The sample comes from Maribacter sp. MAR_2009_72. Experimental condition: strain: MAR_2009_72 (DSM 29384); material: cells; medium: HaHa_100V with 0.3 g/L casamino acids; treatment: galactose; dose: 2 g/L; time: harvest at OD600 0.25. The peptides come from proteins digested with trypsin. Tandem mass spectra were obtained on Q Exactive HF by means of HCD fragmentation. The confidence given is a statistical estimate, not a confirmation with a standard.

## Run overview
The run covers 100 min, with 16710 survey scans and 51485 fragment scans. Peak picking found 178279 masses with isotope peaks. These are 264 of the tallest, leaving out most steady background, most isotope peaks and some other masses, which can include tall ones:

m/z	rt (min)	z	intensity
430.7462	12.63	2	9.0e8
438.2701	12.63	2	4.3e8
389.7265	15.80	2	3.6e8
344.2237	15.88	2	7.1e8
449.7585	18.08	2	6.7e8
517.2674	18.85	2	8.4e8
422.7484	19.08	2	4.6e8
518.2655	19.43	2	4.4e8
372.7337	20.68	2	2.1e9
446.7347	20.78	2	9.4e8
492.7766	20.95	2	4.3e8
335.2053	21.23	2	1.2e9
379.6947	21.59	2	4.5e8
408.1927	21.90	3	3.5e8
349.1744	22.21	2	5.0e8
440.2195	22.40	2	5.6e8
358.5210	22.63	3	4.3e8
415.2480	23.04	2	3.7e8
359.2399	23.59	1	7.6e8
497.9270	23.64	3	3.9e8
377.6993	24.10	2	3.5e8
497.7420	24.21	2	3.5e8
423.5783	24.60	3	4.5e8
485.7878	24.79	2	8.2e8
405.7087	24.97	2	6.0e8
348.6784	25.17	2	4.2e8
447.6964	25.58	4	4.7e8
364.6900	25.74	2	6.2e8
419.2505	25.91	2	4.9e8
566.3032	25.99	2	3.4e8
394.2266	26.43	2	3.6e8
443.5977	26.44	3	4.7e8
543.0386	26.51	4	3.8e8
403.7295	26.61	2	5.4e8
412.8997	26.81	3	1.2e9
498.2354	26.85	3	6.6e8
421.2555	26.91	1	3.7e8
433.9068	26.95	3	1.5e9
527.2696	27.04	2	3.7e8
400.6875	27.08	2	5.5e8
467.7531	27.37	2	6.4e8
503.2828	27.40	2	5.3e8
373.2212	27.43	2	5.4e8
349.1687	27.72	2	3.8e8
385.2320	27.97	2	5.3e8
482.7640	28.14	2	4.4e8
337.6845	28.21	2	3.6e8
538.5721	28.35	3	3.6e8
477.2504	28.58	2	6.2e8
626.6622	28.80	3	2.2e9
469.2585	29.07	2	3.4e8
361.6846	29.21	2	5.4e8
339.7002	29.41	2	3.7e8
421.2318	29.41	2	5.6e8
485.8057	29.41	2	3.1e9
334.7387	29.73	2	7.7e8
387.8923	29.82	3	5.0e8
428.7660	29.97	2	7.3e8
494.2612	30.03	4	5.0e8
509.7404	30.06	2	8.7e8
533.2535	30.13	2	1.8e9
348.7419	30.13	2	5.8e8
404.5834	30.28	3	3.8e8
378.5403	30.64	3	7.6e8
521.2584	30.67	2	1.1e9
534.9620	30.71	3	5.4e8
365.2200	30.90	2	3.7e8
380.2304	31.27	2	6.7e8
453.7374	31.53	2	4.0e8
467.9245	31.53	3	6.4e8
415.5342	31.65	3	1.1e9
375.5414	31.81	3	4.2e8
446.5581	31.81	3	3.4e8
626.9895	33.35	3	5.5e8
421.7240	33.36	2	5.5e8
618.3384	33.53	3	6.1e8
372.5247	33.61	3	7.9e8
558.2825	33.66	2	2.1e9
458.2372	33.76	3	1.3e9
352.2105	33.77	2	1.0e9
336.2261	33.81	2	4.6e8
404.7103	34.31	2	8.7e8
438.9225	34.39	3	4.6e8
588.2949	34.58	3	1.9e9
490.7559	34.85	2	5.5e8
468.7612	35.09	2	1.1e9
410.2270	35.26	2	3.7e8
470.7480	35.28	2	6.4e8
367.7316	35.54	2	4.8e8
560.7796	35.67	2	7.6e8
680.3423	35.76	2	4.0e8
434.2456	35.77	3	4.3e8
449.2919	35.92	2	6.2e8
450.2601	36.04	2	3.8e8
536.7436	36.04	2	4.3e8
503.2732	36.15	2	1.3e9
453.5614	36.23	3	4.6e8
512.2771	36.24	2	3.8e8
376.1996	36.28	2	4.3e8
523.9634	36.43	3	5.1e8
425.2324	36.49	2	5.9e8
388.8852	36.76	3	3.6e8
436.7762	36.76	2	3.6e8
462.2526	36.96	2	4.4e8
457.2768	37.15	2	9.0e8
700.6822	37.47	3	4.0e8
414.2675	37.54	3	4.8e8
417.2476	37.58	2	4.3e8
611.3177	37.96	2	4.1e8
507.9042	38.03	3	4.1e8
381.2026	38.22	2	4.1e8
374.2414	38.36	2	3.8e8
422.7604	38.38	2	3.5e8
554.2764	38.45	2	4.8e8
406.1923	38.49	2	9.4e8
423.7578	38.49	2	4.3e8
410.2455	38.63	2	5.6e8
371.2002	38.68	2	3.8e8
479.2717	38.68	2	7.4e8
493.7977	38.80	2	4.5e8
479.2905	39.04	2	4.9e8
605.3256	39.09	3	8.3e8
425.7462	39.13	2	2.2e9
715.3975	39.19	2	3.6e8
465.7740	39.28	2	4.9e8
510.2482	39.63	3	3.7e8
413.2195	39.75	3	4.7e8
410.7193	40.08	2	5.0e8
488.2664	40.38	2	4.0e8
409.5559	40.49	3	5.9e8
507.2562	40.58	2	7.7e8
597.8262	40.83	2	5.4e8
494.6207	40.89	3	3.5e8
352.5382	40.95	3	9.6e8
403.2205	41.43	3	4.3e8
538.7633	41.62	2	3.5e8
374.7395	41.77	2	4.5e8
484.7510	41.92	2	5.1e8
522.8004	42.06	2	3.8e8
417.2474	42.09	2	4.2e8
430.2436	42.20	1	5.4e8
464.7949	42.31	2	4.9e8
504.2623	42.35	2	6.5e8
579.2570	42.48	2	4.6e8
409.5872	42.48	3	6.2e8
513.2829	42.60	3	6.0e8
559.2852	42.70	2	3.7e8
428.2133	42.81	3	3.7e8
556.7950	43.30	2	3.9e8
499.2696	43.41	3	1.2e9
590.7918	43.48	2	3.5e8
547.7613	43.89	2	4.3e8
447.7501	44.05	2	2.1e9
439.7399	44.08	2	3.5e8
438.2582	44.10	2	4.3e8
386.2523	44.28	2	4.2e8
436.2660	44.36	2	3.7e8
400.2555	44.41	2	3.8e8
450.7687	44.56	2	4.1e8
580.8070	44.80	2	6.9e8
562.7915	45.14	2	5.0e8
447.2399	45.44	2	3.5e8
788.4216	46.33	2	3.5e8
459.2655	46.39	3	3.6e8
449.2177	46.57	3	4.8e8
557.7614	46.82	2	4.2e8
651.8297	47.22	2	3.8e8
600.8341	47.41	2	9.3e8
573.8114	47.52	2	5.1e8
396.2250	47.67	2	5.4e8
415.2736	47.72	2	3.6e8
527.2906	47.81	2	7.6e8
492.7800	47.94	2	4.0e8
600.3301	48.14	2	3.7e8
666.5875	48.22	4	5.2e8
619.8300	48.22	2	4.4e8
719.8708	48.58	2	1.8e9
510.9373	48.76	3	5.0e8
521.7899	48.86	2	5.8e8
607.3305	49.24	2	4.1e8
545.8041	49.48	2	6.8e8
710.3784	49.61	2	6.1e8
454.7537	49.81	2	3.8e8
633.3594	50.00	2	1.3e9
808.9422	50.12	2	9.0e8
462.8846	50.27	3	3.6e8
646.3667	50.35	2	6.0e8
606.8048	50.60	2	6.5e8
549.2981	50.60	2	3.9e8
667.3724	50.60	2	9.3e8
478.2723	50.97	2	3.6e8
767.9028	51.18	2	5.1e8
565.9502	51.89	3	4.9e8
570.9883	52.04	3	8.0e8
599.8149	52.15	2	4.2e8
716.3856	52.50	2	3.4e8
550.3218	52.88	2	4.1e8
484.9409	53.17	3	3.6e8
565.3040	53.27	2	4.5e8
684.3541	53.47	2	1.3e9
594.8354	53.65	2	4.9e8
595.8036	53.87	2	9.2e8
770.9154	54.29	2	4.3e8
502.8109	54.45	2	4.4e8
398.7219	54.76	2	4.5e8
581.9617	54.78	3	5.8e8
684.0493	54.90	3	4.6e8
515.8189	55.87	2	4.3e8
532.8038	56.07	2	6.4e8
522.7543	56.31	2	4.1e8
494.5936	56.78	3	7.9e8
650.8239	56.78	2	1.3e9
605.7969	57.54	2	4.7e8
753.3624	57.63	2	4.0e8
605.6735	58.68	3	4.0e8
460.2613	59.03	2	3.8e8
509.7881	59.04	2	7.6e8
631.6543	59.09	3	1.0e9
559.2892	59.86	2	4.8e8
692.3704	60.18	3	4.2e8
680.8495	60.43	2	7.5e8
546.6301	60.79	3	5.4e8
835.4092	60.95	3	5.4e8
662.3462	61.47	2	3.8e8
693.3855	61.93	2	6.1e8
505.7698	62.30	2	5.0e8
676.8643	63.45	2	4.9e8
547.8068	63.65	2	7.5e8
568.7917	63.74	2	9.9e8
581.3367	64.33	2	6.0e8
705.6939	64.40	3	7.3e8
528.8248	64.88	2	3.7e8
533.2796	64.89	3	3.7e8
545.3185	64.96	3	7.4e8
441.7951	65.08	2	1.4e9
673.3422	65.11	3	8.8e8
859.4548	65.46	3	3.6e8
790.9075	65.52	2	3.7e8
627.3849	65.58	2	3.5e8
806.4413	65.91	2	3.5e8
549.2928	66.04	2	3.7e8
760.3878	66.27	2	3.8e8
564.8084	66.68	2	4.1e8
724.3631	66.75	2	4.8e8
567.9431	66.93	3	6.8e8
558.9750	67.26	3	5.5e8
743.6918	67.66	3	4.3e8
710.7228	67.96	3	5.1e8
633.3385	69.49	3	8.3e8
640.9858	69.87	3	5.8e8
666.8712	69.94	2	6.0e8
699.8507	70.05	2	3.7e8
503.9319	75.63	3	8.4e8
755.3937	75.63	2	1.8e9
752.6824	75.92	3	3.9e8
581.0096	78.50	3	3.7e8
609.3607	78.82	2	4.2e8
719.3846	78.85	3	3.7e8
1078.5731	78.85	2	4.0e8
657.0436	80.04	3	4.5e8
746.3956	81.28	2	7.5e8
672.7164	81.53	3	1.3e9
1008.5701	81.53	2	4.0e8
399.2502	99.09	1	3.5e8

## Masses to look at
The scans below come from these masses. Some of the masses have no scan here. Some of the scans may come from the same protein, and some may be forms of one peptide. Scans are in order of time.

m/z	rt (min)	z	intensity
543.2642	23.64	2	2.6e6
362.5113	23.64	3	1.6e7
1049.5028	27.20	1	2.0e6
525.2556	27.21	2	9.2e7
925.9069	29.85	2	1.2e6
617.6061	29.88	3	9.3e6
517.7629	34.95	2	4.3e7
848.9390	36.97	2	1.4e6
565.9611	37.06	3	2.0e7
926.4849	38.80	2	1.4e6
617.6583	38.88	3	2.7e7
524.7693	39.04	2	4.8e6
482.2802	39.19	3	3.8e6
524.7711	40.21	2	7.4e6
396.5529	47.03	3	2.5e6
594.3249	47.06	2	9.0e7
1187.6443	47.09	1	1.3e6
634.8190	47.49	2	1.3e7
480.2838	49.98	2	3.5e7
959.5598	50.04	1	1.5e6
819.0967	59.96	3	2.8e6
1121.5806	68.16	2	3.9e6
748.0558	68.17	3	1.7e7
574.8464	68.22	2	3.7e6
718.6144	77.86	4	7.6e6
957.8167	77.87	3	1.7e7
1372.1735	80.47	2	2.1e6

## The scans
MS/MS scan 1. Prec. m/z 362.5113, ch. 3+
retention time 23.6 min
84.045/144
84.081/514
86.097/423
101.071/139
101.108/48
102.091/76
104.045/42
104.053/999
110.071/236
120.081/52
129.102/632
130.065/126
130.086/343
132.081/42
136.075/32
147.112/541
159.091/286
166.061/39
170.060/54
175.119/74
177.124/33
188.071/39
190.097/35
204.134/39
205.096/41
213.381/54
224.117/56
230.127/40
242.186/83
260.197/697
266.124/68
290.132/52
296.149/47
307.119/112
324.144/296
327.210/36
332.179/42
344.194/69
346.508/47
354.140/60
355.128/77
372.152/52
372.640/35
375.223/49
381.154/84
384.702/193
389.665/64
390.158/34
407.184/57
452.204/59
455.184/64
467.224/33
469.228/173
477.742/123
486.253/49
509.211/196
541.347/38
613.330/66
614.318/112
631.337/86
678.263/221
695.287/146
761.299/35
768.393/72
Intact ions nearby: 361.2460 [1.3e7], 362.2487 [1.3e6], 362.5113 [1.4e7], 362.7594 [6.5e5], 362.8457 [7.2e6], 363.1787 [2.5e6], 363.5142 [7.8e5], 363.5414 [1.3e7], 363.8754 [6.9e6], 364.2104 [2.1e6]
Match: MWHQQDLK (99%)
Explained peaks: imm. Q-NH3 = 84.045; imm. K-NH3 = 84.081; imm. L/I = 86.097; imm. Q = 101.071; imm. K = 101.108; imm. M = 104.053; imm. H = 110.071; y1-H2O = 129.102; y1-NH3 = 130.086; y1 = 147.112; imm. W = 159.091; y2-H2O = 242.186; y2 = 260.197; internal HQ = 266.124; a2 = 290.132; internal WH-CO = 296.149; internal WH = 324.144; internal QQD = 372.152; y3 = 375.223; y6++ = 384.702; internal WHQ = 452.204; b3 = 455.184; y7-NH3++ = 469.228; y7++ = 477.742; y4-NH3 = 486.253; internal HQQD = 509.211; y5-H2O = 613.330; y5-NH3 = 614.318; y5 = 631.337; y6 = 768.393

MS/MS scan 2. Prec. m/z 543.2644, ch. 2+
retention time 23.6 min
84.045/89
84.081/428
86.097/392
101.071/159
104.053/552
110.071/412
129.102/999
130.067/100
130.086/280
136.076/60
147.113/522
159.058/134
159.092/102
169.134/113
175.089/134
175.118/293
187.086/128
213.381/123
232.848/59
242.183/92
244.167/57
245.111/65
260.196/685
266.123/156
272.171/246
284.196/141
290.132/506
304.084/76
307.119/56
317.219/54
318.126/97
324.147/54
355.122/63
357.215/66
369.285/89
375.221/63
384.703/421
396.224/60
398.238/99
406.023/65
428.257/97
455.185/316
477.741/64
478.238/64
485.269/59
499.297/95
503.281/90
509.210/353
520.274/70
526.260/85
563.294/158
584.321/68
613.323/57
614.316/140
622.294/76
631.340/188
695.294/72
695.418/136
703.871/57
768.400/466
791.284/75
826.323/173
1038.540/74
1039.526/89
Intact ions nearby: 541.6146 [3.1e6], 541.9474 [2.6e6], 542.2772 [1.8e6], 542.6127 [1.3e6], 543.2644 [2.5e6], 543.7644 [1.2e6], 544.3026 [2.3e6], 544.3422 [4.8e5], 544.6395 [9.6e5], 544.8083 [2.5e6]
The same neutral mass as scan 1, in a different charge state and at about the same time. The peaks in common include that scan's b3, y1, y2, y3, y5, y6, y6++ and y7++.
Match: MWHQQDLK (99%)
Explained peaks: imm. Q-NH3 = 84.045; imm. K-NH3 = 84.081; imm. L/I = 86.097; imm. Q = 101.071; imm. M = 104.053; imm. H = 110.071; y1-H2O = 129.102; y1-NH3 = 130.086; y1 = 147.113; imm. W = 159.092; y2 = 260.196; internal HQ = 266.123; a2 = 290.132; b2 = 318.126; internal WH = 324.147; y3-H2O = 357.215; y3 = 375.221; y6++ = 384.703; b3 = 455.185; y7++ = 477.741; y7++ iso1 = 478.238; y4-H2O = 485.269; y4 = 503.281; internal HQQD = 509.210; y5-H2O = 613.323; y5-NH3 = 614.316; y5 = 631.340; y6 = 768.400; b6 = 826.323

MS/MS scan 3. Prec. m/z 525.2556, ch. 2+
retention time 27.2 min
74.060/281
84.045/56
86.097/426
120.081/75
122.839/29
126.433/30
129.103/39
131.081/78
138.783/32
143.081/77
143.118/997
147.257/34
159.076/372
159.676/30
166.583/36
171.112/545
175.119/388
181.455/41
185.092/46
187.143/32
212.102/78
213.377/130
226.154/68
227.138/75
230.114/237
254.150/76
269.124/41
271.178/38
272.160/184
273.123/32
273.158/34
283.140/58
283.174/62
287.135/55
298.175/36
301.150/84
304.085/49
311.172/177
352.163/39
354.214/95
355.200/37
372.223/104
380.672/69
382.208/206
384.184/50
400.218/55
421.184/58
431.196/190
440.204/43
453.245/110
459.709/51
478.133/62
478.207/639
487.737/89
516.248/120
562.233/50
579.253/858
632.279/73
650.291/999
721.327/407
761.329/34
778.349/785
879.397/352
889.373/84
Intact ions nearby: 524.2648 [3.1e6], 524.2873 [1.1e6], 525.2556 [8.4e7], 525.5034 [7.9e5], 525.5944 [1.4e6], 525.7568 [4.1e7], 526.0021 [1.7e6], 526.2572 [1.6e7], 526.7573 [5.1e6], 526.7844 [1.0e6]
Match: GLTGAATGMDR (99%)
From: Uridylate kinase (pyrH, A0A1H4MQM4, Maribacter dokdonensis)
Explained peaks: imm. T = 74.060; imm. L/I = 86.097; internal TG-CO = 131.081; internal AA = 143.081; a2 = 143.118; internal TG = 159.076; b2 = 171.112; y1 = 175.119; internal TGA-H2O = 212.102; internal TGA = 230.114; b3-H2O = 254.150; b3 = 272.160; internal TGAA = 301.150; b4-H2O = 311.172; y7-H2O++ = 352.163; a5 = 372.223; y8-H2O++ = 380.672; b5-H2O = 382.208; b5 = 400.218; y3 = 421.184; y9-H2O++ = 431.196; y9++ = 440.204; b6-H2O = 453.245; y4 = 478.207; y10-H2O++ = 487.737; parent-H2O++ = 516.248; y5-NH3 = 562.233; y5 = 579.253; y6-H2O = 632.279; y6 = 650.291; y7 = 721.327; y8-NH3 = 761.329; y8 = 778.349; y9 = 879.397

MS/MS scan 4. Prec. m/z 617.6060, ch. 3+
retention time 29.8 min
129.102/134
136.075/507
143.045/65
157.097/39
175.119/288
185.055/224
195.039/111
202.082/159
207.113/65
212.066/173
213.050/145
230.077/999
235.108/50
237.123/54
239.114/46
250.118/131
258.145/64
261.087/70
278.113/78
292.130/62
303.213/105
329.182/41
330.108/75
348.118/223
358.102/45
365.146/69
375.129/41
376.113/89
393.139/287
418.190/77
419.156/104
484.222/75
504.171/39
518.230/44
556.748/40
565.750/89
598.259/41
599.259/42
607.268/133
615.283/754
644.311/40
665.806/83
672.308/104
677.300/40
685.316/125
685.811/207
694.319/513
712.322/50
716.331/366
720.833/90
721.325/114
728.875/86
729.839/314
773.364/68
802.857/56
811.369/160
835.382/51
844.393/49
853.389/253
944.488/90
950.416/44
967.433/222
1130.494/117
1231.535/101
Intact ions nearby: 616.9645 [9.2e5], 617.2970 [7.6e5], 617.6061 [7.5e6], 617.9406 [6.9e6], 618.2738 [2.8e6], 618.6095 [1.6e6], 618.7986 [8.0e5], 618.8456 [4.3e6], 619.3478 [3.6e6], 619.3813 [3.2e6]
Match: DNYAGVTYNHTPNNDR (99%)
Explained peaks: internal GV-CO = 129.102; imm. Y = 136.075; internal GV = 157.097; y1 = 175.119; a2 = 202.082; internal YA-CO = 207.113; b2-H2O = 212.066; b2-NH3 = 213.050; b2 = 230.077; internal YA = 235.108; internal HT = 239.114; internal NY-CO = 250.118; internal GVT = 258.145; internal NY = 278.113; internal YAG = 292.130; internal AGVT = 329.182; a3 = 365.146; b3-H2O = 375.129; b3-NH3 = 376.113; b3 = 393.139; y7-H2O++ = 418.190; y8++ = 484.222; b5-NH3 = 504.171; y4 = 518.230; y9-H2O++ = 556.748; y9++ = 565.750; y5-NH3 = 598.259; y10-H2O++ = 607.268; y5 = 615.283; y11++ = 665.806; y12-H2O++ = 685.316; y12-NH3++ = 685.811; y12++ = 694.319; y6 = 716.331; y13-H2O++ = 720.833; y13++ = 729.839; y14-NH3++ = 802.857; y14++ = 811.369; y7-H2O = 835.382; y7 = 853.389; y8 = 967.433; y9 = 1130.494; y10 = 1231.535

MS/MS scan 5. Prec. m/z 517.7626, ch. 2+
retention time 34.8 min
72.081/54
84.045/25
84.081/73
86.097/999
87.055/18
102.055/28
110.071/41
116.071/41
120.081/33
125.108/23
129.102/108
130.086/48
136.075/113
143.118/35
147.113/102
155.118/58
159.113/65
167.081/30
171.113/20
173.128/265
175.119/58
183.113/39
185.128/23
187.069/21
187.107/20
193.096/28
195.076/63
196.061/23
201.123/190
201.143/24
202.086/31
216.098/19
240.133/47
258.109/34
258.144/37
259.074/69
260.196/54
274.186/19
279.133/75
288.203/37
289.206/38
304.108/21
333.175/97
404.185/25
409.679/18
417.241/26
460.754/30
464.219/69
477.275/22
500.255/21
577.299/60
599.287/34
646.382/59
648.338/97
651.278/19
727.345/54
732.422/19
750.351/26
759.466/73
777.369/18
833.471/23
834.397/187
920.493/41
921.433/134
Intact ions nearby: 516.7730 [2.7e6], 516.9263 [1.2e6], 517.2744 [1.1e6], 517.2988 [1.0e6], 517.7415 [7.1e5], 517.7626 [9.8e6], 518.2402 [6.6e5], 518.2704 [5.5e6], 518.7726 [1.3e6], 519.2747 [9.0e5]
Match: LSGEALMGEK (99%)
From: Uridylate kinase (pyrH, A0A1H4MQM4, Maribacter dokdonensis)
Explained peaks: imm. E-H2O = 84.045; imm. K-NH3 = 84.081; imm. L/I = 86.097; imm. E = 102.055; y1-H2O = 129.102; y1-NH3 = 130.086; y1 = 147.113; a2 = 173.128; b2-H2O = 183.113; internal AL = 185.128; internal GE = 187.069; b2 = 201.123; b3-H2O = 240.133; internal GEA = 258.109; b3 = 258.144; y3 = 333.175; y4 = 464.219; y5 = 577.299; y6 = 648.338; y8 = 834.397; y9 = 921.433

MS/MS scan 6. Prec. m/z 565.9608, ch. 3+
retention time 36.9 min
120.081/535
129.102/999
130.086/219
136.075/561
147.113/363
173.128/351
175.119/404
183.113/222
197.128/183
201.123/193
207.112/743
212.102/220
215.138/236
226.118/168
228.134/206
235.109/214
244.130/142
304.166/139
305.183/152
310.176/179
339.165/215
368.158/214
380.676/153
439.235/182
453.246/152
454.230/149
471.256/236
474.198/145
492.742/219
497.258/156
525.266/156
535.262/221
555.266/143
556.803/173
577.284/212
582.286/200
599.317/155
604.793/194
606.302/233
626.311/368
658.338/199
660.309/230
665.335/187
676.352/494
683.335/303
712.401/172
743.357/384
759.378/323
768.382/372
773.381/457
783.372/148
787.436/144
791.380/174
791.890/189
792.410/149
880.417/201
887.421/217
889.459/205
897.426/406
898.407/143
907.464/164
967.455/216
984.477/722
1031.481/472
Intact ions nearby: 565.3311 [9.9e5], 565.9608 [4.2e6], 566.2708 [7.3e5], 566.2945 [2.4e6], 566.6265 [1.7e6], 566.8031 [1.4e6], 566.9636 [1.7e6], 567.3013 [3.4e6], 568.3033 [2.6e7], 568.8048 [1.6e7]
Match: LNDKIQPNFTNTYK (98%)
Explained peaks: imm. F = 120.081; y1-H2O = 129.102; y1-NH3 = 130.086; imm. Y = 136.075; y1 = 147.113; b2 = 228.134; y2 = 310.176; b4-H2O = 453.246; b4-NH3 = 454.230; b4 = 471.256; y8++ = 492.742; y4 = 525.266; y5 = 626.311; b6 = 712.401; y6 = 773.381; y13++ = 791.890; y7 = 887.421; y8-NH3 = 967.455; y8 = 984.477

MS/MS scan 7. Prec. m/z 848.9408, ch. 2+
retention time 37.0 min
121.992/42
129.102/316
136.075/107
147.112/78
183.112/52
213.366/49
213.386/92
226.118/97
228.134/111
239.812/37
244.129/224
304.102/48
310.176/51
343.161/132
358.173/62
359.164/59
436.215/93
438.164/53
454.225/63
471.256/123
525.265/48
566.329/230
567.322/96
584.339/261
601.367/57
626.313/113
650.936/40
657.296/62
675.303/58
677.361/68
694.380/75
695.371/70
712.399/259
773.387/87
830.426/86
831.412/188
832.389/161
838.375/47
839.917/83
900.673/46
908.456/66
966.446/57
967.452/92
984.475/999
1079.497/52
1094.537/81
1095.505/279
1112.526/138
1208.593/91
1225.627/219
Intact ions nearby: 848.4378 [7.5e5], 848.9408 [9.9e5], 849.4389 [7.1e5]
Match: LNDKIQPNFTNTYK selected as M+1 (99%)
Explained peaks: y1-H2O = 129.102; imm. Y = 136.075; y1 = 147.112; internal QP = 226.118; b2 = 228.134; internal DK = 244.129; y2 = 310.176; b3 = 343.161; internal NDK = 358.173; b4-NH3 = 454.225; b4 = 471.256; y4 = 525.265; b5-H2O = 566.329; b5 = 584.339; y5 = 626.313; y11++ = 677.361; b6-H2O = 694.380; b6-NH3 = 695.371; b6 = 712.399; y6 = 773.387; parent-NH3++ = 839.917; y8-NH3 = 967.452; y8 = 984.475; y9-NH3 = 1095.505; y9 = 1112.526; y10-NH3 = 1208.593; y10 = 1225.627

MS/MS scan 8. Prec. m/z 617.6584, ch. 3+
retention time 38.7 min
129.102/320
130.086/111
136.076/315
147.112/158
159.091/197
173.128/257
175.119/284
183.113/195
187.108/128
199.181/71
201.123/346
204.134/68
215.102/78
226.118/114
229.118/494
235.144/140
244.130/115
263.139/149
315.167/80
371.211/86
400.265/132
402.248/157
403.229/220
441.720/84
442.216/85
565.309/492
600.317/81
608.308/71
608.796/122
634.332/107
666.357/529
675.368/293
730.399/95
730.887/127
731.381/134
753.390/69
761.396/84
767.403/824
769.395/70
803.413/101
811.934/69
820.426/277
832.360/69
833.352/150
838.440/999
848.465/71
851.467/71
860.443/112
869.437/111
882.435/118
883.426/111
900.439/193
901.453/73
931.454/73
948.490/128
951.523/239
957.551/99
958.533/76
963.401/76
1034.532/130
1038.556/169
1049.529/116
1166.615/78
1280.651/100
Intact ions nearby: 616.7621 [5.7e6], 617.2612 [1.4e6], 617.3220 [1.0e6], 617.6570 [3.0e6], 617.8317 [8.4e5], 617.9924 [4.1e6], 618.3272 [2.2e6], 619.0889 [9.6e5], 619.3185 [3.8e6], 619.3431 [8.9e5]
Match: IDVDKNQSLATTYQVR (99%)
Explained peaks: imm. Y = 136.076; y1 = 175.119; internal DV-CO = 187.108; a2 = 201.123; internal DV = 215.102; b2 = 229.118; internal DK = 244.130; y3 = 402.248; b8-H2O++ = 441.720; b8-NH3++ = 442.216; y4 = 565.309; y5 = 666.357; y13-H2O++ = 753.390; y6 = 767.403; y14-NH3++ = 803.413; y14++ = 811.934; y7-H2O = 820.426; y7 = 838.440; y15-H2O++ = 860.443; y15++ = 869.437; b8-H2O = 882.435; b8 = 900.439; y8 = 951.523; y9 = 1038.556; y10 = 1166.615; y11 = 1280.651

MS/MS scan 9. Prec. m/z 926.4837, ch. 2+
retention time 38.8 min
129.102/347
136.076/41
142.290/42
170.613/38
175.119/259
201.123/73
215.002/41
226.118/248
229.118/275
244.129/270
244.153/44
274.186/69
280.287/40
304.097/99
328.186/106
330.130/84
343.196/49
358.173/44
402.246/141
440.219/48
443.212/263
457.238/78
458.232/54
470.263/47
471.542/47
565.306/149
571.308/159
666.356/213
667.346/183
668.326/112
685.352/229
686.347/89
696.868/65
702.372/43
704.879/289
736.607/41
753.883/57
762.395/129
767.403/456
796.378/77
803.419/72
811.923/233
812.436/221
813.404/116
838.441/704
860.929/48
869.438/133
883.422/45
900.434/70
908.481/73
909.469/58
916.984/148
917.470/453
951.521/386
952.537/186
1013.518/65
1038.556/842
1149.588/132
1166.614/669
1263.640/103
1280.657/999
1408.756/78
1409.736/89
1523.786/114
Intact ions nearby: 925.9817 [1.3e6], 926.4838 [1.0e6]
Match: IDVDKNQSLATTYQVR selected as M+1 (99%)
Explained peaks: imm. Y = 136.076; y1 = 175.119; a2 = 201.123; b2 = 229.118; internal DK = 244.129; y2 = 274.186; b3 = 328.186; internal DVD = 330.130; internal VDK = 343.196; internal DKN = 358.173; y3 = 402.246; b4 = 443.212; internal VDKN = 457.238; internal KNQS = 458.232; y4 = 565.306; b5 = 571.308; y5 = 666.356; b6-H2O = 667.346; b6-NH3 = 668.326; b6 = 685.352; y12++ = 704.879; y13-NH3++ = 753.883; y13++ = 762.395; y6 = 767.403; b7-NH3 = 796.378; y14-NH3++ = 803.419; y14++ = 811.923; b7 = 813.404; y7 = 838.441; y15-NH3++ = 860.929; y15++ = 869.438; b8-NH3 = 883.422; b8 = 900.434; parent-H2O++ = 916.984; parent-NH3++ = 917.470; y8 = 951.521; b9 = 1013.518; y9 = 1038.556; y10-NH3 = 1149.588; y10 = 1166.614; y11-NH3 = 1263.640; y11 = 1280.657; y12 = 1408.756; y13 = 1523.786

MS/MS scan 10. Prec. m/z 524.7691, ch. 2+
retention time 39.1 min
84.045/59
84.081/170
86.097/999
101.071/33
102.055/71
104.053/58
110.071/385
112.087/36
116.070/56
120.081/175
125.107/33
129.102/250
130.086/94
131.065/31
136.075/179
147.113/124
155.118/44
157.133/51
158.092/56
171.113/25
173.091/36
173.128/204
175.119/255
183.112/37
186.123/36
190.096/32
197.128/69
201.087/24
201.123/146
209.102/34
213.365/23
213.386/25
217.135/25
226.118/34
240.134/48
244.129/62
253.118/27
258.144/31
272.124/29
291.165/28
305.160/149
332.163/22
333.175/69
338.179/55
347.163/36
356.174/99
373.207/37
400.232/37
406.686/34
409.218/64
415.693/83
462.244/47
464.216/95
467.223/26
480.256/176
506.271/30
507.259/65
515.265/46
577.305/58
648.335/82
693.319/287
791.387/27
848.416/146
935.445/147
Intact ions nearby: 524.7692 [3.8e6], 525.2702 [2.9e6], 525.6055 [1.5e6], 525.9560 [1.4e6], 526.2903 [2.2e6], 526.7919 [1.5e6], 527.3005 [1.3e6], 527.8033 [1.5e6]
Relative to scan 5, the neutral mass is about 14.01 Da heavier. The peaks in common include that scan's b2, b3, y1, y3, y4, y5 and y6. Moved by the same mass: scan 5's y8 to 848.416, y9 to 935.445.
Match: LSGE[Methyl]ALMGEK (90%)
From: Uridylate kinase (pyrH, A0A1H4MQM4, Maribacter dokdonensis)
Explained peaks: imm. E-H2O = 84.045; imm. K-NH3 = 84.081; imm. L/I = 86.097; imm. E = 102.055; imm. M = 104.053; y1-H2O = 129.102; y1-NH3 = 130.086; y1 = 147.113; a2 = 173.128; b2-H2O = 183.112; b2 = 201.123; b3-H2O = 240.134; b3 = 258.144; internal GE[Methyl]A = 272.124; y3 = 333.175; y4 = 464.216; y5 = 577.305; y6 = 648.335; y7 = 791.387; y8 = 848.416; y9 = 935.445

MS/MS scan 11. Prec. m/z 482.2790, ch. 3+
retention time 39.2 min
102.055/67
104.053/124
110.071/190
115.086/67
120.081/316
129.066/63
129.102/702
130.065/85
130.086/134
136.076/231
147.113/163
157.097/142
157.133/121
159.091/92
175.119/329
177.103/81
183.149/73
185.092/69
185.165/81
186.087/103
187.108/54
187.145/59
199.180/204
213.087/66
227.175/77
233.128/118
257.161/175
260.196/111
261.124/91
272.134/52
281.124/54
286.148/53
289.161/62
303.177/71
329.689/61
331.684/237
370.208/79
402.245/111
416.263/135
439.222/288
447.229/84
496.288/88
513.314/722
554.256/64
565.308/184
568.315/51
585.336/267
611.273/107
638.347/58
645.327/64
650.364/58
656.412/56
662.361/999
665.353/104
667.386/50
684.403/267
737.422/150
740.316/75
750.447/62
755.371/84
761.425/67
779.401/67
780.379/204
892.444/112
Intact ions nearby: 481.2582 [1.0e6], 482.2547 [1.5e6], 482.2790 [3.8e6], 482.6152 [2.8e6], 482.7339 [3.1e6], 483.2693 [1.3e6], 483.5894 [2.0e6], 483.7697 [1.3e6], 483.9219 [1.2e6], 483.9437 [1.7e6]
Match: SKNVGVVVPYINR (98%)
Explained peaks: imm. Y = 136.076; y1 = 175.119; y2-NH3 = 272.134; y2 = 289.161; y5++ = 331.684; internal NVGV = 370.208; y3 = 402.245; y4 = 565.308; b6 = 585.336; a7 = 656.412; y5 = 662.361; b7 = 684.403; y6 = 761.425

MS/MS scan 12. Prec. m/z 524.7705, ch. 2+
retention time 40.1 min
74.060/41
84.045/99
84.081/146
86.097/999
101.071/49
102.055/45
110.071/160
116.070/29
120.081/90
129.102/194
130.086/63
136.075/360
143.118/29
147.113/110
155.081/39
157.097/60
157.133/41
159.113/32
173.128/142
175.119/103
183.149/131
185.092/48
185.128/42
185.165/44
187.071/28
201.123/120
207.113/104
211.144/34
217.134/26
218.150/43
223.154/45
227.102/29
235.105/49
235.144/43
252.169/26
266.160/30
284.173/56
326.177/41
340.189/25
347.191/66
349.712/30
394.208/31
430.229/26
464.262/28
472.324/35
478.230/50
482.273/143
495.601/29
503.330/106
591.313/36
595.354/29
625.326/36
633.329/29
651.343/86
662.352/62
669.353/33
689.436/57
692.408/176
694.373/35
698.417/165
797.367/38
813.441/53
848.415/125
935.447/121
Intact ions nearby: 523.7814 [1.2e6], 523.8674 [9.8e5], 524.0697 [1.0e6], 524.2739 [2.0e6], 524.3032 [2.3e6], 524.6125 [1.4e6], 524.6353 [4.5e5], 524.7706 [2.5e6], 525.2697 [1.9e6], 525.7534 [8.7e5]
Same precursor as scan 10. A modification may sit on another residue here, which would move the fragments between the two sites. Shared peaks include that scan's b2, y1, y8 and y9.
Match: LSGEALMGE[Methyl]K (90%)
From: Uridylate kinase (pyrH, A0A1H4MQM4, Maribacter dokdonensis)
Explained peaks: imm. E-H2O = 84.045; imm. K-NH3 = 84.081; imm. L/I = 86.097; imm. E = 102.055; y1-H2O = 129.102; y1-NH3 = 130.086; y1 = 147.113; a2 = 173.128; b2 = 201.123; y3 = 347.191; y4 = 478.230; y5 = 591.313; y6 = 662.352; y8 = 848.415; y9 = 935.447

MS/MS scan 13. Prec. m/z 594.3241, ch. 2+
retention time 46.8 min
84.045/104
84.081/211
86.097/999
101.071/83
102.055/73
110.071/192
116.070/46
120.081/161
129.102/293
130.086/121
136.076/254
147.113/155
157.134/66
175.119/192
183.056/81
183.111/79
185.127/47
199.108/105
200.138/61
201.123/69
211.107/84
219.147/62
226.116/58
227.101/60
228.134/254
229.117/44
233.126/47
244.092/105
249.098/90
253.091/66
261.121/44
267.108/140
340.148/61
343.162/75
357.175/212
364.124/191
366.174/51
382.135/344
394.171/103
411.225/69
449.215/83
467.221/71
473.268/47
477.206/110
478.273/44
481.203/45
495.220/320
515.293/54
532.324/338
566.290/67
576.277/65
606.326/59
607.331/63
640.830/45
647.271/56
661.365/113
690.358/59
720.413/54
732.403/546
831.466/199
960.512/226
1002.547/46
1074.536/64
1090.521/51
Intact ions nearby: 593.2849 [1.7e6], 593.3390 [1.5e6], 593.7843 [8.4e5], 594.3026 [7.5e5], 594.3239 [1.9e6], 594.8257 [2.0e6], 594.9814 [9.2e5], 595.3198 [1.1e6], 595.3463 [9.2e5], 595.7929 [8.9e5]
Match: INEVAEPFIR (99%)
From: Uridylate kinase (pyrH, A0A1H4MQM4, Maribacter dokdonensis)
Explained peaks: imm. E-H2O = 84.045; imm. L/I = 86.097; imm. E = 102.055; imm. F = 120.081; y1 = 175.119; internal EP-CO = 199.108; a2 = 200.138; internal EV-CO = 201.123; b2-NH3 = 211.107; internal EP = 227.101; b2 = 228.134; internal EV = 229.117; internal NE = 244.092; b3-NH3 = 340.148; internal NEV = 343.162; b3 = 357.175; y4-NH3 = 515.293; y4 = 532.324; y5 = 661.365; y6 = 732.403; y7 = 831.466; y8 = 960.512

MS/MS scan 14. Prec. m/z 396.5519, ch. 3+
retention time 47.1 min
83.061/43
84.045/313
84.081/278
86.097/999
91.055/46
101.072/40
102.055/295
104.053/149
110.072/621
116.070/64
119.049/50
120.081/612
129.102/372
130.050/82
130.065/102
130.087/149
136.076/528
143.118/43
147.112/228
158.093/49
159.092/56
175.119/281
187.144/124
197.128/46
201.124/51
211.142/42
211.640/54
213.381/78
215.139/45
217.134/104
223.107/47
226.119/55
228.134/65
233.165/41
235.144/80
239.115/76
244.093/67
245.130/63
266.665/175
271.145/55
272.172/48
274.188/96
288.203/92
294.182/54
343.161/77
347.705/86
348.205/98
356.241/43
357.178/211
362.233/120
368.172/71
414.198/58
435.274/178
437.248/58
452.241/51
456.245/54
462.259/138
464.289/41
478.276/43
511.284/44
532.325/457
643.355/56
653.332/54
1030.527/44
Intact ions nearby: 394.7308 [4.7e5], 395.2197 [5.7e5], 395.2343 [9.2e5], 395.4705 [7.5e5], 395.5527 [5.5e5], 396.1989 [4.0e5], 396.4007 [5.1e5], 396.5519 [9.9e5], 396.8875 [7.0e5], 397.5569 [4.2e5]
The same neutral mass as scan 13, at another charge and at about the same time. The peaks in common include scan 13's b2, b3, y1 and y4.
Match: INEVAEPFIR (99%)
From: Uridylate kinase (pyrH, A0A1H4MQM4, Maribacter dokdonensis)
Explained peaks: imm. E-H2O = 84.045; imm. L/I = 86.097; imm. E = 102.055; imm. F = 120.081; y1-NH3 = 158.093; y1 = 175.119; b2 = 228.134; y4++ = 266.665; y2 = 288.203; internal NEV = 343.161; b3 = 357.178; internal NEVA = 414.198; y3 = 435.274; b4 = 456.245; y4 = 532.325; y5-H2O = 643.355

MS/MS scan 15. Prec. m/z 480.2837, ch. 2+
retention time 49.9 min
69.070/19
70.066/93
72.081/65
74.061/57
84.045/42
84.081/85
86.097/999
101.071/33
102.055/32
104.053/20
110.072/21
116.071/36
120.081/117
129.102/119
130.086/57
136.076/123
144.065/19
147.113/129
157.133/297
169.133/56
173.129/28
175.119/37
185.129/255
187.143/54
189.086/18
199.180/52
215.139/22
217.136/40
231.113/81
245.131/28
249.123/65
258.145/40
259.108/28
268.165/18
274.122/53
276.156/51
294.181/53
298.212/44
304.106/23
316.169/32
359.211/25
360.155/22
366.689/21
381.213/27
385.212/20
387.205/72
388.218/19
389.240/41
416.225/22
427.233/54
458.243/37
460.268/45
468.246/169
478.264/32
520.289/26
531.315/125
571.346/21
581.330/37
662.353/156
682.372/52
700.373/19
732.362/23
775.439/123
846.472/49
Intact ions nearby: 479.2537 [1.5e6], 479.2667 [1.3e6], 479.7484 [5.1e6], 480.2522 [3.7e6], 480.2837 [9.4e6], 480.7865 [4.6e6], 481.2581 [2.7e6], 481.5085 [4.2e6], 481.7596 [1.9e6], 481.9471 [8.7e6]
Match: LALMAAIEK (99%)
Explained peaks: imm. E-H2O = 84.045; imm. K-NH3 = 84.081; imm. L/I = 86.097; imm. E = 102.055; imm. M = 104.053; y1-H2O = 129.102; y1-NH3 = 130.086; y1 = 147.113; a2 = 157.133; b2 = 185.129; internal LM-CO = 217.136; internal LM = 245.131; y2-H2O = 258.145; internal MAA = 274.122; y2 = 276.156; b3 = 298.212; internal ALM = 316.169; internal ALMA = 387.205; y7++ = 388.218; y3 = 389.240; y4 = 460.268; y5 = 531.315; y6 = 662.353; y7 = 775.439; y8 = 846.472

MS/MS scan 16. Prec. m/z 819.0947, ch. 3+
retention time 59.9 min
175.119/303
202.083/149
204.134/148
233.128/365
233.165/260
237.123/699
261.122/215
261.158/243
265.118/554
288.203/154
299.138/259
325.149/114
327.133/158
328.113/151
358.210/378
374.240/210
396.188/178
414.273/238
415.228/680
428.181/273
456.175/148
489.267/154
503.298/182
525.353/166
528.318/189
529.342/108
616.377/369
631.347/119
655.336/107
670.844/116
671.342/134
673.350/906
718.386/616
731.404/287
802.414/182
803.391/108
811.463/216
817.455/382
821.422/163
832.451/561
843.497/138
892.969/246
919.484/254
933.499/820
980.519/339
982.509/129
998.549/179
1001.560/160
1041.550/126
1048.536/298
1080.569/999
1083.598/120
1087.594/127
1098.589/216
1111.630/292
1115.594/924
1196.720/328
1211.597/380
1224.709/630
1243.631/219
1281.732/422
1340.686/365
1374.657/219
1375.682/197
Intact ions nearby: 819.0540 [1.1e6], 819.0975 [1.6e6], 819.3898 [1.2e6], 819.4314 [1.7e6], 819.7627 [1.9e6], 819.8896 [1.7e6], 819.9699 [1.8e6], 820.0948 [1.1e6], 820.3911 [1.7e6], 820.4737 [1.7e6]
Match: GRVVIFGGGTGNPYFTTDSAAVLR (99%)
From: Uridylate kinase (pyrH, A0A1H4MQM4, Maribacter dokdonensis)
Explained peaks: y1 = 175.119; y2 = 288.203; b5 = 525.353; y5 = 529.342; y6 = 616.377; y12++ = 670.844; y12++ iso1 = 671.342; y7 = 731.404; y8 = 832.451; y9 = 933.499; b11 = 1001.560; y10 = 1080.569; a12 = 1087.594; b12 = 1115.594; y11 = 1243.631; y12 = 1340.686
Probable second peptide in the scan: RIPNEFIGALIGPGGK, charge 2, m/z 819.97; its peaks: y2 = 204.134; y3 = 261.158; y4 = 358.210; y5 = 415.228; y6 = 528.318; b10 = 1111.630; b11 = 1224.709; b12 = 1281.732

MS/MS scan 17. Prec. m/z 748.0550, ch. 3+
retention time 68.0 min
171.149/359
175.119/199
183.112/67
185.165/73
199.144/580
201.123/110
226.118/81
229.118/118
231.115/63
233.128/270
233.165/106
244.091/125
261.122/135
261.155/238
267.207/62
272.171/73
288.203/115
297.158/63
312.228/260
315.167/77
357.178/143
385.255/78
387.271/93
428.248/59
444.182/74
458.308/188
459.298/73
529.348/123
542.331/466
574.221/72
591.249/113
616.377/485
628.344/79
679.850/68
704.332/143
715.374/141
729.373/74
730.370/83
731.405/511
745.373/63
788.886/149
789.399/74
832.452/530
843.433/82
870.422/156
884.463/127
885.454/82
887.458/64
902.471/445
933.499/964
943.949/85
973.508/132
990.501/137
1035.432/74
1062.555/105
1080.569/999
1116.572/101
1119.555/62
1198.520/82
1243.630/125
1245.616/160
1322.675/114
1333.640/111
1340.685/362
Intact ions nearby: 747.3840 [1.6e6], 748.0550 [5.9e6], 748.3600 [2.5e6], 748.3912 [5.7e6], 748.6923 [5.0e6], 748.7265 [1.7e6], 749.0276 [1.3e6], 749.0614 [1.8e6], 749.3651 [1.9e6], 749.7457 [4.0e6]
Against scan 16, the neutral mass is about 213.12 Da lighter. Recurring here: that scan's y2, y5, y6, y8, y9, y10, y11 and y12. Moved by the same mass: that scan's b5 to 312.228 (b3 here), b12 to 902.471 (b10 here).
Match: VVIFGGGTGNPYFTTDSAAVLR (99%)
From: Uridylate kinase (pyrH, A0A1H4MQM4, Maribacter dokdonensis)
Explained peaks: a2 = 171.149; y1 = 175.119; b2 = 199.144; internal PY-CO = 233.128; internal PY = 261.122; y2 = 288.203; b3 = 312.228; y3 = 387.271; y4 = 458.308; b4 = 459.298; y5 = 529.348; y6 = 616.377; b8 = 731.405; y8 = 832.452; b10-H2O = 884.463; b10-NH3 = 885.454; b10 = 902.471; y9 = 933.499; y10-H2O = 1062.555; y10 = 1080.569; y11 = 1243.630; y12-H2O = 1322.675; y12 = 1340.685

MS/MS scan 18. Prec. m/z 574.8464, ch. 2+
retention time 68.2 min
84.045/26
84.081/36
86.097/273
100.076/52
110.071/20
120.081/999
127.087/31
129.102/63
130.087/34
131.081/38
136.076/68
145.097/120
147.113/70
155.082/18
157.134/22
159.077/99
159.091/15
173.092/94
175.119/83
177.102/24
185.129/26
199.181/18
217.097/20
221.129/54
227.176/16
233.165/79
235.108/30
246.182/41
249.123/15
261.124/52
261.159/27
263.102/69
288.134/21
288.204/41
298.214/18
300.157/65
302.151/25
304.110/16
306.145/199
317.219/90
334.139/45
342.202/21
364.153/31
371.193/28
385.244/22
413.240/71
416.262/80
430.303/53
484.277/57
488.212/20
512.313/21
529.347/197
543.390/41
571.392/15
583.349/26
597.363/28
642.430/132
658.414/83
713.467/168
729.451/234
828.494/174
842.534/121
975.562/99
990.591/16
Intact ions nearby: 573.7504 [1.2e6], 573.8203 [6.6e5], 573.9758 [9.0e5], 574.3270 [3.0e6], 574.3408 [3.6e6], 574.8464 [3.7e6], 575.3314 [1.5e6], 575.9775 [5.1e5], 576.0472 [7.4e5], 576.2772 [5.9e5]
Match: TGFLADIIAVK selected as M+1 (90%)
Explained peaks: imm. K-NH3 = 84.081; imm. L/I = 86.097; imm. F = 120.081; y1-H2O = 129.102; y1-NH3 = 130.087; a2 = 131.081; y1 = 147.113; internal LA-CO = 157.134; b2 = 159.077; internal LA = 185.129; internal II-CO = 199.181; internal II = 227.176; internal FL-CO = 233.165; y2 = 246.182; internal FL = 261.159; b3-H2O = 288.134; internal IIA = 298.214; internal LAD = 300.157; b3 = 306.145; y3 = 317.219; internal DII = 342.202; internal LADI = 413.240; y4 = 430.303; y5 = 543.390; y6 = 658.414; y7 = 729.451; y8 = 842.534

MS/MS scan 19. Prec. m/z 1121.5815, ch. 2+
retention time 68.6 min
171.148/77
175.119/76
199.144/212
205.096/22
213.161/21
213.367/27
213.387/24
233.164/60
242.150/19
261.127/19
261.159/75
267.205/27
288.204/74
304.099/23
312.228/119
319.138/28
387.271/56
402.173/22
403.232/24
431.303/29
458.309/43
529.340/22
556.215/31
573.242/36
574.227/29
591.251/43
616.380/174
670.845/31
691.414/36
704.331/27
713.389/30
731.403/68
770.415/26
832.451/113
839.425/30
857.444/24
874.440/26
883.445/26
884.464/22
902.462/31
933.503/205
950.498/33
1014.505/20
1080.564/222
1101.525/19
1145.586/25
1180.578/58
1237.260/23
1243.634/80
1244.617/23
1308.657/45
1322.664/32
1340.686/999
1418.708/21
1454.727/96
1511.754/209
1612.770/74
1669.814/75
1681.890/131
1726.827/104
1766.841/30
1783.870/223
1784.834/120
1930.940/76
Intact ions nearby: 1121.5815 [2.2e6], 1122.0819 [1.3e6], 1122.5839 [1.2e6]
Same neutral mass as scan 17, at another charge. Recurring here: that scan's y4, y5, y6, y8, y9, y10, y11 and y12.
Match: VVIFGGGTGNPYFTTDSAAVLR (99%)
From: Uridylate kinase (pyrH, A0A1H4MQM4, Maribacter dokdonensis)
Explained peaks: a2 = 171.148; y1 = 175.119; b2 = 199.144; internal FG = 205.096; internal VI = 213.161; internal IF-CO = 233.164; internal AAV = 242.150; internal IF = 261.159; y2 = 288.204; b3 = 312.228; internal FGGG = 319.138; y3 = 387.271; y4 = 458.309; y5 = 529.340; y6 = 616.380; y12++ = 670.845; b8-H2O = 713.389; b8 = 731.403; b9-H2O = 770.415; y8 = 832.451; b10-H2O = 884.464; b10 = 902.462; y9 = 933.503; y10 = 1080.564; y11 = 1243.634; y12-H2O = 1322.664; y12 = 1340.686; y13 = 1454.727; b15 = 1511.754; y15 = 1612.770; y16 = 1669.814; y17 = 1726.827; b18-H2O = 1766.841; y18 = 1783.870; b18 = 1784.834; y19 = 1930.940

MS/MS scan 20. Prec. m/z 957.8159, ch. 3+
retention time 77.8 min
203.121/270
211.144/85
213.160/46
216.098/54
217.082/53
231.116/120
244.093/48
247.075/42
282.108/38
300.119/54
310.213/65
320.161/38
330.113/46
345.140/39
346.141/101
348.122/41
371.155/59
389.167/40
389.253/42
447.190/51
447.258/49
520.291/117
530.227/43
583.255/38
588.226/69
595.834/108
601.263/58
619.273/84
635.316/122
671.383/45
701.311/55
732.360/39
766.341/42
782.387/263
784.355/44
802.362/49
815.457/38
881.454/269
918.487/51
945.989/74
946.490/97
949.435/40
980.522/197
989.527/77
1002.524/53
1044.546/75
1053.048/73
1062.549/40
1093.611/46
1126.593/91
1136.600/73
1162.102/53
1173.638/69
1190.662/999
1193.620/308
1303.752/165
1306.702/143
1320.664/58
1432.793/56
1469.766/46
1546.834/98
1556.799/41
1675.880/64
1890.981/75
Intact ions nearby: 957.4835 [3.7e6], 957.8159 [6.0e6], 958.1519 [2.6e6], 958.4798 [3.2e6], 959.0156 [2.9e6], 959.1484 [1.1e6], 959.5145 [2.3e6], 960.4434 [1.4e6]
Match: VMDTTAFTLSQENELPIVVFDMNKK selected as M+1 (99%)
From: Uridylate kinase (pyrH, A0A1H4MQM4, Maribacter dokdonensis)
Explained peaks: a2 = 203.121; internal LP = 211.144; internal IV = 213.160; internal SQ = 216.098; internal DT = 217.082; b2 = 231.116; internal EN = 244.093; internal MD = 247.075; internal PIV = 310.213; internal TAF = 320.161; internal MDT-H2O = 330.113; internal SQE = 345.140; b3 = 346.141; internal MDT = 348.122; internal DTTA = 389.167; y3 = 389.253; b4 = 447.190; y4 = 520.291; b5-H2O = 530.227; y10++ = 595.834; b6-H2O = 601.263; b6 = 619.273; y5 = 635.316; b7 = 766.341; y6 = 782.387; y7 = 881.454; y16++ = 945.989; y16++ iso1 = 946.490; y8 = 980.522; y17++ = 1002.524; y18-NH3++ = 1044.546; y18++ = 1053.048; y9 = 1093.611; y19++ = 1126.593; y20++ = 1162.102; y10-NH3 = 1173.638; y10 = 1190.662; y11 = 1303.752; y23++ = 1320.664; y12 = 1432.793; y13 = 1546.834; y14 = 1675.880; y16 = 1890.981

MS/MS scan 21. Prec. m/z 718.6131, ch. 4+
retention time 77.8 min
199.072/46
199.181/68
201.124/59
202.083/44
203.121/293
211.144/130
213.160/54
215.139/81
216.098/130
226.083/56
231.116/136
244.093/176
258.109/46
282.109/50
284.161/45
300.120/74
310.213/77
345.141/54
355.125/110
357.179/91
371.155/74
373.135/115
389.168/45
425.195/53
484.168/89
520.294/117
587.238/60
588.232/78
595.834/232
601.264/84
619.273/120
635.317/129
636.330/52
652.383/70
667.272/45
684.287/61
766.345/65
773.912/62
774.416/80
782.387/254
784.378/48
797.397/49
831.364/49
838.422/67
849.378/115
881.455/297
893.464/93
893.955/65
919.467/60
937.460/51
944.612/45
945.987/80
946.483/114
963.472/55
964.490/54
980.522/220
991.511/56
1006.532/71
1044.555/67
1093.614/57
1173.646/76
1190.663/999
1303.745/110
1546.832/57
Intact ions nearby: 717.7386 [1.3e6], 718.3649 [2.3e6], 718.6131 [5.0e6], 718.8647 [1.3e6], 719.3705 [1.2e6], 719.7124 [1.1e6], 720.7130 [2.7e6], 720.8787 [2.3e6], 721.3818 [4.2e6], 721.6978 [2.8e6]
Match: VMDTTAFTLSQENELPIVVFDMNKK selected as M+1 (95%)
From: Uridylate kinase (pyrH, A0A1H4MQM4, Maribacter dokdonensis)
Explained peaks: internal LS = 201.124; a2 = 203.121; internal LP = 211.144; internal IV = 213.160; internal TL = 215.139; internal SQ = 216.098; internal EN-H2O = 226.083; b2 = 231.116; internal EN = 244.093; internal QE = 258.109; internal PIV = 310.213; internal SQE = 345.141; internal ENE-H2O = 355.125; internal NEL = 357.179; internal ENE = 373.135; internal DTTA = 389.168; y4 = 520.294; y10++ = 595.834; b6-H2O = 601.264; b6 = 619.273; y5 = 635.317; y11++ = 652.383; b7 = 766.345; y13++ = 773.912; y13++ iso1 = 774.416; y6 = 782.387; b8-H2O = 849.378; y7 = 881.455; y15-H2O++ = 893.464; y15-NH3++ = 893.955; y16++ = 945.987; y16++ iso1 = 946.483; y8 = 980.522; y9 = 1093.614; y10-NH3 = 1173.646; y10 = 1190.663; y11 = 1303.745; y13 = 1546.832

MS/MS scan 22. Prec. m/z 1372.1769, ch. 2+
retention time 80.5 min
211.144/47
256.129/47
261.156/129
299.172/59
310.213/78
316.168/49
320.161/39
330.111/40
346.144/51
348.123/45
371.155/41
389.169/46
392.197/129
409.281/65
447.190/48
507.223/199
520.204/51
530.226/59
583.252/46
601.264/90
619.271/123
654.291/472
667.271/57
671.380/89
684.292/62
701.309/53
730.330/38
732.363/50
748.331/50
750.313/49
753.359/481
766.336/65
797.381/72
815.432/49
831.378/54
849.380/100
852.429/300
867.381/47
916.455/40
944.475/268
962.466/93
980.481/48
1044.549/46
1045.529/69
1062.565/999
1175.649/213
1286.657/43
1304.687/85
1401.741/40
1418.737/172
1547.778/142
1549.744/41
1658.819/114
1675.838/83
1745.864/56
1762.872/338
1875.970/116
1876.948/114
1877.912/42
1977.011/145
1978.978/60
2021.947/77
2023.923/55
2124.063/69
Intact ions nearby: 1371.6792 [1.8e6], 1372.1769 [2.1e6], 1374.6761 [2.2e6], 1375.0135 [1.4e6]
Match: VMDTTAFTLSQENELPIVVFDMNK selected as M+1 (99%)
From: Uridylate kinase (pyrH, A0A1H4MQM4, Maribacter dokdonensis)
Explained peaks: internal LP = 211.144; y2 = 261.156; internal PIV = 310.213; internal TAF = 320.161; internal MDT-H2O = 330.111; b3 = 346.144; internal MDT = 348.123; internal DTTA = 389.169; y3 = 392.197; internal PIVV = 409.281; b4 = 447.190; y4 = 507.223; b5-H2O = 530.226; b6-H2O = 601.264; b6 = 619.271; y5 = 654.291; internal PIVVFD = 671.380; b7-H2O = 748.331; y6 = 753.359; b7 = 766.336; b8-H2O = 849.380; y7 = 852.429; b9-H2O = 962.466; b9 = 980.481; y9-H2O = 1044.549; y9-NH3 = 1045.529; y9 = 1062.565; y10 = 1175.649; y11 = 1304.687; y12 = 1418.737; y13 = 1547.778; y14-NH3 = 1658.819; y14 = 1675.838; y15 = 1762.872; y16 = 1875.970; y17 = 1977.011; y18 = 2124.063

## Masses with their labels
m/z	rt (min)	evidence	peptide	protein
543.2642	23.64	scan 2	MWHQQDLK	-
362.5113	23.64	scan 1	MWHQQDLK	-
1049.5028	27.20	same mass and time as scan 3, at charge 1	GLTGAATGMDR	pyrH
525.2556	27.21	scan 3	GLTGAATGMDR	pyrH
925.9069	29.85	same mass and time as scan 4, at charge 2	DNYAGVTYNHTPNNDR	-
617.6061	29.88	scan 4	DNYAGVTYNHTPNNDR	-
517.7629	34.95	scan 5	LSGEALMGEK	pyrH
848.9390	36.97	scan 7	LNDKIQPNFTNTYK selected as M+1	-
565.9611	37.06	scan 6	LNDKIQPNFTNTYK	-
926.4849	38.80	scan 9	IDVDKNQSLATTYQVR selected as M+1	-
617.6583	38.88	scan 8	IDVDKNQSLATTYQVR	-
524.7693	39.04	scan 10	LSGE[Methyl]ALMGEK	pyrH
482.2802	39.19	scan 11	SKNVGVVVPYINR	-
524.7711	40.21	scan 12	LSGEALMGE[Methyl]K	pyrH
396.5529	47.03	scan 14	INEVAEPFIR	pyrH
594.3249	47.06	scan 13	INEVAEPFIR	pyrH
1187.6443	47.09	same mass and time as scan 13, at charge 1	INEVAEPFIR	pyrH
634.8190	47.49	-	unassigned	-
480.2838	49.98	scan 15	LALMAAIEK	-
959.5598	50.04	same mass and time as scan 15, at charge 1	LALMAAIEK	-
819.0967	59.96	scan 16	GRVVIFGGGTGNPYFTTDSAAVLR	pyrH
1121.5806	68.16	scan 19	VVIFGGGTGNPYFTTDSAAVLR	pyrH
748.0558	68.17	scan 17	VVIFGGGTGNPYFTTDSAAVLR	pyrH
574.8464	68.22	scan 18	TGFLADIIAVK selected as M+1	-
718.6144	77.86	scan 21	VMDTTAFTLSQENELPIVVFDMNKK selected as M+1	pyrH
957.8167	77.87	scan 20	VMDTTAFTLSQENELPIVVFDMNKK selected as M+1	pyrH
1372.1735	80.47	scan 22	VMDTTAFTLSQENELPIVVFDMNK selected as M+1	pyrH

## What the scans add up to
- Scans 3, 5, 10, 12, 13, 14, 16, 17, 19, 20, 21 and 22: 7 peptides of Uridylate kinase (pyrH, A0A1H4MQM4, Maribacter dokdonensis). These scans cover residues 10-19, 57-67, 104-113, 123-146 and 193-217 of its 235 residues.